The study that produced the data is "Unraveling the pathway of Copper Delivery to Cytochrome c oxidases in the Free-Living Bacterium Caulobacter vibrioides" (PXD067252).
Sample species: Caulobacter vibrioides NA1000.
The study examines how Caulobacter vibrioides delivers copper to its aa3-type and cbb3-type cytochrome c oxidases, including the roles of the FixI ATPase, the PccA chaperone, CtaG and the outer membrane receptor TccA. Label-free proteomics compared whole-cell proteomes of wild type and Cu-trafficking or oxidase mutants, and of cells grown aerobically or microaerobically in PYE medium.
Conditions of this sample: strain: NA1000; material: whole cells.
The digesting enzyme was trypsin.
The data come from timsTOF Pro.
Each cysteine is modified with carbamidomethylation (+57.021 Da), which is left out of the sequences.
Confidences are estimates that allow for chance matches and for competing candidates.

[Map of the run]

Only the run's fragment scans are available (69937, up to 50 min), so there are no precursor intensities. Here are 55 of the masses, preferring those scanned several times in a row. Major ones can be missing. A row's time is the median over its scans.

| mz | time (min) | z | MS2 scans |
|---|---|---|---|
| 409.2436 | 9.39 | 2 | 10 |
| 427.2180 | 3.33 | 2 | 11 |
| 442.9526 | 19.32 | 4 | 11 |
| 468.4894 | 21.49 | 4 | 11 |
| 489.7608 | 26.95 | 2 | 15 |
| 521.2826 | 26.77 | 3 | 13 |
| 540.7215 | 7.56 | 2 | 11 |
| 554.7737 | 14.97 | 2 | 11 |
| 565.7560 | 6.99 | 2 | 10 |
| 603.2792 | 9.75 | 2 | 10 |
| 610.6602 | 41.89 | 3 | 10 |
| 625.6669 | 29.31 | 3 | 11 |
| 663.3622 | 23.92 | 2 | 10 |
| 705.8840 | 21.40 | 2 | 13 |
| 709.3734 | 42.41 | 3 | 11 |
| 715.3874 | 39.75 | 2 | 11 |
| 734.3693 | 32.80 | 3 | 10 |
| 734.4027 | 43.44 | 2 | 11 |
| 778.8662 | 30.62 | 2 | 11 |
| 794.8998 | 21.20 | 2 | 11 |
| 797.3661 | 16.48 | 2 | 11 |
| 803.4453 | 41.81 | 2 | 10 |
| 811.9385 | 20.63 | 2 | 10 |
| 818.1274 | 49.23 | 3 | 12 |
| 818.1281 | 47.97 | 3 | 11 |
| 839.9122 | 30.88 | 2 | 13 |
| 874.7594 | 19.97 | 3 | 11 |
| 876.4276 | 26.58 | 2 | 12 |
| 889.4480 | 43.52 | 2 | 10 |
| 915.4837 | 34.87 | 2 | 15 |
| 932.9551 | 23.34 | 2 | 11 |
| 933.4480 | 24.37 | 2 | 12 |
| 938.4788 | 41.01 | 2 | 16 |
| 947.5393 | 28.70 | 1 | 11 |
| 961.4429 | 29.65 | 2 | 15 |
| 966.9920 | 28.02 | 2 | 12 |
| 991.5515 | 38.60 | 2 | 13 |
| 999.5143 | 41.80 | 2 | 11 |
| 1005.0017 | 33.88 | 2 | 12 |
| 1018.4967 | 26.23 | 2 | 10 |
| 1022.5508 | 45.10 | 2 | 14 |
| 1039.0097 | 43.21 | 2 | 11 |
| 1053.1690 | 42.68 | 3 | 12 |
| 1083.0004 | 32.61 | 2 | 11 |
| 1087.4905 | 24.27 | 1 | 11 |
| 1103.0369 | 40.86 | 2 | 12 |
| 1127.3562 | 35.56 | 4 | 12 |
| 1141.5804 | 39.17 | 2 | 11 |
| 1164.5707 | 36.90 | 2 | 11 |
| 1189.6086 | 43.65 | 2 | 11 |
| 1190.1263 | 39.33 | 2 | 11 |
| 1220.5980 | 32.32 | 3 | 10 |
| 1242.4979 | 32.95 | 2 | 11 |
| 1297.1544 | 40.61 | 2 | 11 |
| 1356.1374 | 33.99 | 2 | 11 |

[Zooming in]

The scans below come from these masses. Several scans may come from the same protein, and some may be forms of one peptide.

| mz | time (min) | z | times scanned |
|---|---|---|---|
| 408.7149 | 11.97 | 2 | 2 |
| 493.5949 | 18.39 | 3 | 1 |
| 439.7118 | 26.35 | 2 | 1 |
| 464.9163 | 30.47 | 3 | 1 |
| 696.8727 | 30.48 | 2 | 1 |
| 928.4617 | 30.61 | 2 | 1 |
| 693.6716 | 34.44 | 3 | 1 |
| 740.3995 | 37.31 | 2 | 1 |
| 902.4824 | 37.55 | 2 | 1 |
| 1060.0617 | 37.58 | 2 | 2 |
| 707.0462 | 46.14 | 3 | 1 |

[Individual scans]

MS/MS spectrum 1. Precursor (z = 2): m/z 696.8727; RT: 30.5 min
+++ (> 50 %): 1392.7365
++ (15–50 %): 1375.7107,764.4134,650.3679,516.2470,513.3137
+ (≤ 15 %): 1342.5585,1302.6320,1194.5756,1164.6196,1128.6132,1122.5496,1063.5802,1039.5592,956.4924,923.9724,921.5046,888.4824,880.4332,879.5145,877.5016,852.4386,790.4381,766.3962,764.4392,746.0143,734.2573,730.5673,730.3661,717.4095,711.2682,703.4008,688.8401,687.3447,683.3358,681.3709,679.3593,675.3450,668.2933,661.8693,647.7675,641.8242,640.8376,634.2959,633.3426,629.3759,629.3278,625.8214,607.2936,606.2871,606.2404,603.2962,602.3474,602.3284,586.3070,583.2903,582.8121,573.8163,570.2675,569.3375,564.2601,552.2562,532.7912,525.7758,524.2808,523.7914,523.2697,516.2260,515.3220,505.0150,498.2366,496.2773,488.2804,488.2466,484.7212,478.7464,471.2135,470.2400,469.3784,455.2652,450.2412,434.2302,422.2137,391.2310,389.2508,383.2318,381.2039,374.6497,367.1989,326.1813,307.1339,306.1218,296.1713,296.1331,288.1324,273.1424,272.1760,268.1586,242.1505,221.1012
Candidate: LDTWINHPIQR, probability 99%
From: Leucyl/phenylalanyl-tRNA--protein transferase (aat, B8GWN5)
Annotated peaks: 513.3137: y4; 650.3679: y5; 764.4134: y6; 877.5016: y7; 1063.5802: y8; 1164.6196: y9; 582.8121: y9^2+; 516.2470: b4; 629.3278: b5; 880.4332: b7; 633.3426: y5-NH3; 573.8163: y9-H2O^2+; 498.2366: b4-H2O; 488.2466: a4; 852.4386: a7; 1392.7365: prec

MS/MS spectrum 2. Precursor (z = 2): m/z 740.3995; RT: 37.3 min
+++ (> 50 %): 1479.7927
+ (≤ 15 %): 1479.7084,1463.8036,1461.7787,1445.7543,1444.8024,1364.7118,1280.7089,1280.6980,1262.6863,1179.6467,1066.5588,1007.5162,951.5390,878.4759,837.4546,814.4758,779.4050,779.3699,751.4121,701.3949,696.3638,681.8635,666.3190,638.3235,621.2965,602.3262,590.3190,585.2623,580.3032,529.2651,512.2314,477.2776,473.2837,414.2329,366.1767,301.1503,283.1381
Candidate: AQTLDHLVENALR, probability 99%
From: Sensor protein DivL (divL, Q9RQQ9)
Annotated peaks: 473.2837: y4; 602.3262: y5; 701.3949: y6; 814.4758: y7; 951.5390: y8; 1066.5588: y9; 1179.6467: y10; 1280.6980: y11; 301.1503: b3; 414.2329: b4; 529.2651: b5; 666.3190: b6; 779.4050: b7; 878.4759: b8; 1007.5162: b9; 1262.6863: y11-H2O; 696.3638: y12-NH3^2+; 283.1381: b3-H2O; 512.2314: b5-NH3; 638.3235: a6; 751.4121: a7; 1479.7927: prec; 366.1767: int. LDH

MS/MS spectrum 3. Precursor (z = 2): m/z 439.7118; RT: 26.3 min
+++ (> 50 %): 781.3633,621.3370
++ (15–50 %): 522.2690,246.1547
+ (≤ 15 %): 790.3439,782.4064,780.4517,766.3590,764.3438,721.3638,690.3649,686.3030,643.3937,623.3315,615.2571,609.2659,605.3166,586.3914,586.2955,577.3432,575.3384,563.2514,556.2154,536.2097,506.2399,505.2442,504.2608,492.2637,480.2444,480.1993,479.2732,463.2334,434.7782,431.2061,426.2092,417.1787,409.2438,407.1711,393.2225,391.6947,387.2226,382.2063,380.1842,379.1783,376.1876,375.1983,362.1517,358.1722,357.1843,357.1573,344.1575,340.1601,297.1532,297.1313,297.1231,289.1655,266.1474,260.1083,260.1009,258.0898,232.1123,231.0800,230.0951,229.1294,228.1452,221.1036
Candidate: PCVFEAR, probability 99%
From: Sensor protein DivL (divL, Q9RQQ9)
Annotated peaks: 246.1547: y2; 375.1983: y3; 522.2690: y4; 621.3370: y5; 781.3633: y6; 258.0898: b2; 357.1573: b3; 228.1452: y2-H2O; 229.1294: y2-NH3; 357.1843: y3-H2O; 358.1722: y3-NH3; 504.2608: y4-H2O; 505.2442: y4-NH3; 764.3438: y6-NH3; 615.2571: b5-H2O; 686.3030: b6-H2O; 230.0951: a2; 376.1876: int. VFE; 407.1711: int. CVF

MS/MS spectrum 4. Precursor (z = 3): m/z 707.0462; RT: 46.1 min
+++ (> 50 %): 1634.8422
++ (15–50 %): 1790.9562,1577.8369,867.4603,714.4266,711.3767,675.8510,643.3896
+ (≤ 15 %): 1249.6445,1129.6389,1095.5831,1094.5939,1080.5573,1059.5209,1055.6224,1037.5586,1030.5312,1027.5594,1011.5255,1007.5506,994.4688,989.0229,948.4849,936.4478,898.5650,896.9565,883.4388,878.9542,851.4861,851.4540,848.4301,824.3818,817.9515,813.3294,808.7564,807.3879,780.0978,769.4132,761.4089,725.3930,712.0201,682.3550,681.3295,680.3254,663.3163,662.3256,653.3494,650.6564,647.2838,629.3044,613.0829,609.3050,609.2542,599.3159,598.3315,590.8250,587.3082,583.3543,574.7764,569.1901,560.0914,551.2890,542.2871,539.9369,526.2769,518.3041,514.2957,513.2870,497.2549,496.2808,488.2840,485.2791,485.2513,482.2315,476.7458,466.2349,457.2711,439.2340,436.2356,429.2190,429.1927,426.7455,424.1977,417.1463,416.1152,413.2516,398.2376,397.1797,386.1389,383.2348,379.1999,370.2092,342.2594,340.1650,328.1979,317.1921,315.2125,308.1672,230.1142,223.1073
Candidate: AASVGVGGVAGAGAGWHAGVAVAAR, probability 99%
From: Killing protein CdzC (cdzC, A0A0H3IXM9)
Annotated peaks: 317.1921: y3; 643.3896: y7; 714.4266: y8; 851.4861: y9; 1037.5586: y10; 1094.5939: y11; 675.8510: y15^2+; 711.3767: y16^2+; 1577.8369: y18; 1634.8422: y19; 867.4603: y20^2+; 1790.9562: y21; 989.0229: y23^2+; 230.1142: b3; 485.2791: b6; 542.2871: b7; 599.3159: b8; 769.4132: b10; 514.2957: a7

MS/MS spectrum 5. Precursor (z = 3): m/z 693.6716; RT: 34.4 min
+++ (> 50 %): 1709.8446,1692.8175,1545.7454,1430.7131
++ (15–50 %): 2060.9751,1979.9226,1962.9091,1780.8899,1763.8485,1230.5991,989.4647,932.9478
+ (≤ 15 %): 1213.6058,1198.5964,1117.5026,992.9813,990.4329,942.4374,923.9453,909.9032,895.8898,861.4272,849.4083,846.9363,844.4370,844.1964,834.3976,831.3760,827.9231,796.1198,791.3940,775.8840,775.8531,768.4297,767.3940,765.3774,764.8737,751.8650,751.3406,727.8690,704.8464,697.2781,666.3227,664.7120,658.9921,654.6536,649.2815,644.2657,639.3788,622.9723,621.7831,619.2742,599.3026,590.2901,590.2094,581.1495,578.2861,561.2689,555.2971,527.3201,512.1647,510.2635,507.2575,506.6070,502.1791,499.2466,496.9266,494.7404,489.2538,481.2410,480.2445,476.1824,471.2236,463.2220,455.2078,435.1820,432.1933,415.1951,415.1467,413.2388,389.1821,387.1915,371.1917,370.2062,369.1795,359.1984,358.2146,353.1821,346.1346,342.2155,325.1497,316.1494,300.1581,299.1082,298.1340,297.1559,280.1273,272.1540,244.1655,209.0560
Candidate: VDTAFDTVIENCAASRPGR, probability 99%
From: Leucyl/phenylalanyl-tRNA--protein transferase (aat, B8GWN5)
Annotated peaks: 494.7404: y9^2+; 1117.5026: y10; 1230.5991: y11; 1430.7131: y13; 1545.7454: y14; 1692.8175: y15; 1763.8485: y16; 932.9478: y17^2+; 1979.9226: y18; 316.1494: b3; 387.1915: b4; 649.2815: b6; 849.4083: b8; 555.2971: y5-NH3; 923.9453: y17-H2O^2+; 1962.9091: y18-NH3; 369.1795: b4-H2O; 463.2220: int. FDTV
Probable second peptide in the scan: GEIAGAGLDVYEHEPAINPK, charge 3, m/z 694.02; its peaks: 244.1655: y2; 371.1917: b4; 639.3788: y6; 768.4297: y7; 1709.8446: y16; 1780.8899: y17

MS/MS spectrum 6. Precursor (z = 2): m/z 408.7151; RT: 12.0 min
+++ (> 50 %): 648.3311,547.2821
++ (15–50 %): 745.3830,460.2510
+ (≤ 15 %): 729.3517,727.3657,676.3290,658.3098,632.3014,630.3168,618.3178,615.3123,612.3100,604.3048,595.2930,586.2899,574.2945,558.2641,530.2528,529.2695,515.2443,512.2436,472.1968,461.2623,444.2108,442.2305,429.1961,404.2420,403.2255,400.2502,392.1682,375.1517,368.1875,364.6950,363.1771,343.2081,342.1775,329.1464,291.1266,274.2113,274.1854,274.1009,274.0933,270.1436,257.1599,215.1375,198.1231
Candidate: APTSGEVR, probability 99%
From: Sensor protein DivL (divL, Q9RQQ9)
Annotated peaks: 274.1854: y2; 403.2255: y3; 460.2510: y4; 547.2821: y5; 648.3311: y6; 745.3830: y7; 270.1436: b3; 257.1599: y2-NH3; 529.2695: y5-H2O; 530.2528: y5-NH3; 630.3168: y6-H2O; 727.3657: y7-H2O; 274.1009: int. SGE; 375.1517: int. TSGE

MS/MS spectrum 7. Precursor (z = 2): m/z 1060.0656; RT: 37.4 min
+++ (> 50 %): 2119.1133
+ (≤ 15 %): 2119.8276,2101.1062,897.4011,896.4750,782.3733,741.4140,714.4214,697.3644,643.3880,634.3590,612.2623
Candidate: AASVGVGGVAGAGAGWHAGVAVAAR, probability 60%
From: Killing protein CdzC (cdzC, A0A0H3IXM9), if the peptide is right
Annotated peaks: 643.3880: y7; 714.4214: y8; 2119.1133: prec

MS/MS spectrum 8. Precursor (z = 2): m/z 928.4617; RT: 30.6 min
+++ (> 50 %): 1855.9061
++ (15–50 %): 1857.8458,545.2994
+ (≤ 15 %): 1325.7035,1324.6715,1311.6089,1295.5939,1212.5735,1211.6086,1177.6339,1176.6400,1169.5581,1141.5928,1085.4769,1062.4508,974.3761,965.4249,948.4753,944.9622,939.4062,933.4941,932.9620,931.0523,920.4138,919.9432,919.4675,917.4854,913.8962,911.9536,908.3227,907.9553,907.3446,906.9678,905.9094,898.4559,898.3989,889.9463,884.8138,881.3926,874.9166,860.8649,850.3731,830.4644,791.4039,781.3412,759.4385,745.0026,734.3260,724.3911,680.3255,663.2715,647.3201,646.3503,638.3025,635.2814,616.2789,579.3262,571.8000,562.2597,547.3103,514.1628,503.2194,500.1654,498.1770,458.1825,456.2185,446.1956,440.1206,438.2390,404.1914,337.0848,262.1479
Candidate: not identified

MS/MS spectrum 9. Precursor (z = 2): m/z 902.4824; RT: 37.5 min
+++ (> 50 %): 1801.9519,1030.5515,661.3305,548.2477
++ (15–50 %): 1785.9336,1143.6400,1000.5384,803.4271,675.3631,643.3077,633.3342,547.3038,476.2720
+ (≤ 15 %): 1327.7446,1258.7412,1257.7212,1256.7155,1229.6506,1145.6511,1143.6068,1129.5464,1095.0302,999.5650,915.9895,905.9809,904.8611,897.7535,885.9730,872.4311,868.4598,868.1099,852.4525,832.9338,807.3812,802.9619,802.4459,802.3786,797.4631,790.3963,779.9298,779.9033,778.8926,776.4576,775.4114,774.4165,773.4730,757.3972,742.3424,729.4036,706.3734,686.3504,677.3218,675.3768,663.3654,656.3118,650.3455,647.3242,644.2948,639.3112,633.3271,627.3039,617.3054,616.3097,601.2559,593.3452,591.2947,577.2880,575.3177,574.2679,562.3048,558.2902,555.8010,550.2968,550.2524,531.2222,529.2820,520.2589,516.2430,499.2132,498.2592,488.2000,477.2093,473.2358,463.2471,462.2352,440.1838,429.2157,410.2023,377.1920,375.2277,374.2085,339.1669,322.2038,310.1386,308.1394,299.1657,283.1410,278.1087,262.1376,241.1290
Candidate: AQYNALIQVQQATLDK, probability 99%
From: Sensor protein DivL (divL, Q9RQQ9)
Annotated peaks: 262.1376: y2; 375.2277: y3; 476.2720: y4; 547.3038: y5; 675.3631: y6; 803.4271: y7; 1030.5515: y9; 1143.6400: y10; 1256.7155: y11; 1327.7446: y12; 477.2093: b4; 548.2477: b5; 661.3305: b6; 774.4165: b7; 531.2222: b5-NH3; 644.2948: b6-NH3; 757.3972: b7-NH3; 633.3342: a6; 462.2352: int. YNAL; 1257.7212: y11 iso1

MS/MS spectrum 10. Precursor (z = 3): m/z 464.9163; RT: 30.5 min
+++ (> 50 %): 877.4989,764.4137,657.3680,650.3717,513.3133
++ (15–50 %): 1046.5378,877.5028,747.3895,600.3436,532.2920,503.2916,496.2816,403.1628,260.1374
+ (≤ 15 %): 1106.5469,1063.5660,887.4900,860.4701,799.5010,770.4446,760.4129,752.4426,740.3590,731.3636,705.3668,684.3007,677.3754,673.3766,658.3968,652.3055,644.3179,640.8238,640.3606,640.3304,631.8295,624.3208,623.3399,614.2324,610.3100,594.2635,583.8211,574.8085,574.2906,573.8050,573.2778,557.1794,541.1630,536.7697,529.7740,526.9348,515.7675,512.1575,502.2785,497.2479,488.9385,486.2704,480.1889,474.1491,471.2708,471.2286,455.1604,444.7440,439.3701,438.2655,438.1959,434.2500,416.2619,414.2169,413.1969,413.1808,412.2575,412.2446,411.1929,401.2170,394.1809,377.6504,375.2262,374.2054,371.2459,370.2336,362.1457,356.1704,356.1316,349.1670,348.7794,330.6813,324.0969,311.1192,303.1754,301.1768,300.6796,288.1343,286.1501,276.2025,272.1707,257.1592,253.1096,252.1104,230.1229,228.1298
The same neutral mass as scan 1, at another charge and at about the same time. Recurring here: that scan's y4, y5, y6, y7 and y8.
Candidate: LDTWINHPIQR, probability 99%
From: Leucyl/phenylalanyl-tRNA--protein transferase (aat, B8GWN5)
Annotated peaks: 303.1754: y2; 416.2619: y3; 513.3133: y4; 257.1592: y4^2+; 650.3717: y5; 764.4137: y6; 877.4989: y7; 1063.5660: y8; 532.2920: y8^2+; 640.3304: y10^2+; 286.1501: y2-NH3; 496.2816: y4-NH3; 747.3895: y6-NH3; 860.4701: y7-NH3; 573.8050: y9-H2O^2+; 252.1104: int. NH; 260.1374: int. TW-CO; 288.1343: int. TW; 401.2170: int. TWI; 403.1628: int. DTW

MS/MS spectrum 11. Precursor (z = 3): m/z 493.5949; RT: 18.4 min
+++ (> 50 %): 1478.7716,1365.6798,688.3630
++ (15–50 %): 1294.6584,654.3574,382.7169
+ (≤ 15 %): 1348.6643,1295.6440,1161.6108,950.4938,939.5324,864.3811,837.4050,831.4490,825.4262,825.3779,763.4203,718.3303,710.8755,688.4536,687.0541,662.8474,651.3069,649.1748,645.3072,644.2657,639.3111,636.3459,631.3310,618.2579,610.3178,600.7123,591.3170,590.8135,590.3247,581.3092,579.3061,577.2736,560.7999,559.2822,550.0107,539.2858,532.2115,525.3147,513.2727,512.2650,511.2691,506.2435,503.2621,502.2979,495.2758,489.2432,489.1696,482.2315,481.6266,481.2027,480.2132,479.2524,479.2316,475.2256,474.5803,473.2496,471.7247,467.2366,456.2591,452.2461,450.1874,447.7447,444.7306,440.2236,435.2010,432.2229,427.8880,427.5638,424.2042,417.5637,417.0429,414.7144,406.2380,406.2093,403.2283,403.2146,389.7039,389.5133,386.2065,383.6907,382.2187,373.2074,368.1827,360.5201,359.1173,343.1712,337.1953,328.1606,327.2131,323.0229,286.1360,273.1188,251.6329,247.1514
Candidate: LADRPTHGEVLDR, probability 99%
From: Sensor protein DivL (divL, Q9RQQ9)
Annotated peaks: 403.2283: y3; 502.2979: y4; 631.3310: y5; 688.3630: y6; 825.4262: y7; 512.2650: y9^2+; 590.3247: y10^2+; 1294.6584: y11; 432.2229: y11^3+; 1365.6798: y12; 456.2591: b4; 654.3574: b6; 489.2432: b9^2+; 273.1188: y2-NH3; 386.2065: y3-NH3; 503.2621: y9-H2O^2+; 1161.6108: y10-H2O; 581.3092: y10-H2O^2+; 639.3111: y11-NH3^2+; 1348.6643: y12-NH3; 636.3459: b6-H2O; 1478.7716: prec; 343.1712: int. ADR; 440.2236: int. ADRP

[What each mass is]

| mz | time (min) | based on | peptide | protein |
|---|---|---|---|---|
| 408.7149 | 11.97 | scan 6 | APTSGEVR | divL |
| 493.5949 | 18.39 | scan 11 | LADRPTHGEVLDR | divL |
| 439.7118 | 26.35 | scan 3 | PCVFEAR | divL |
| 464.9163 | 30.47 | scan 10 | LDTWINHPIQR | aat |
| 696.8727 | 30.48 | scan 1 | LDTWINHPIQR | aat |
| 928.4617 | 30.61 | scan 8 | unknown | - |
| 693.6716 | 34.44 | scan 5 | VDTAFDTVIENCAASRPGR | aat |
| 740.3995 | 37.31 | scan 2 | AQTLDHLVENALR | divL |
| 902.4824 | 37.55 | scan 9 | AQYNALIQVQQATLDK | divL |
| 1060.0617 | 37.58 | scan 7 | AASVGVGGVAGAGAGWHAGVAVAAR (uncertain) | cdzC, if the peptide is right |
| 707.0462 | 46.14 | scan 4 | AASVGVGGVAGAGAGWHAGVAVAAR | cdzC |

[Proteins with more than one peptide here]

- Scans 1, 5 and 10: 2 peptides of Leucyl/phenylalanyl-tRNA--protein transferase (aat, B8GWN5). These scans cover residues 65-94 of its 217 residues.
- Scans 2, 3, 6, 9 and 11: 5 peptides of Sensor protein DivL (divL, Q9RQQ9). These scans cover residues 120-126, 316-328, 398-413, 484-491 and 658-670 of its 769 residues.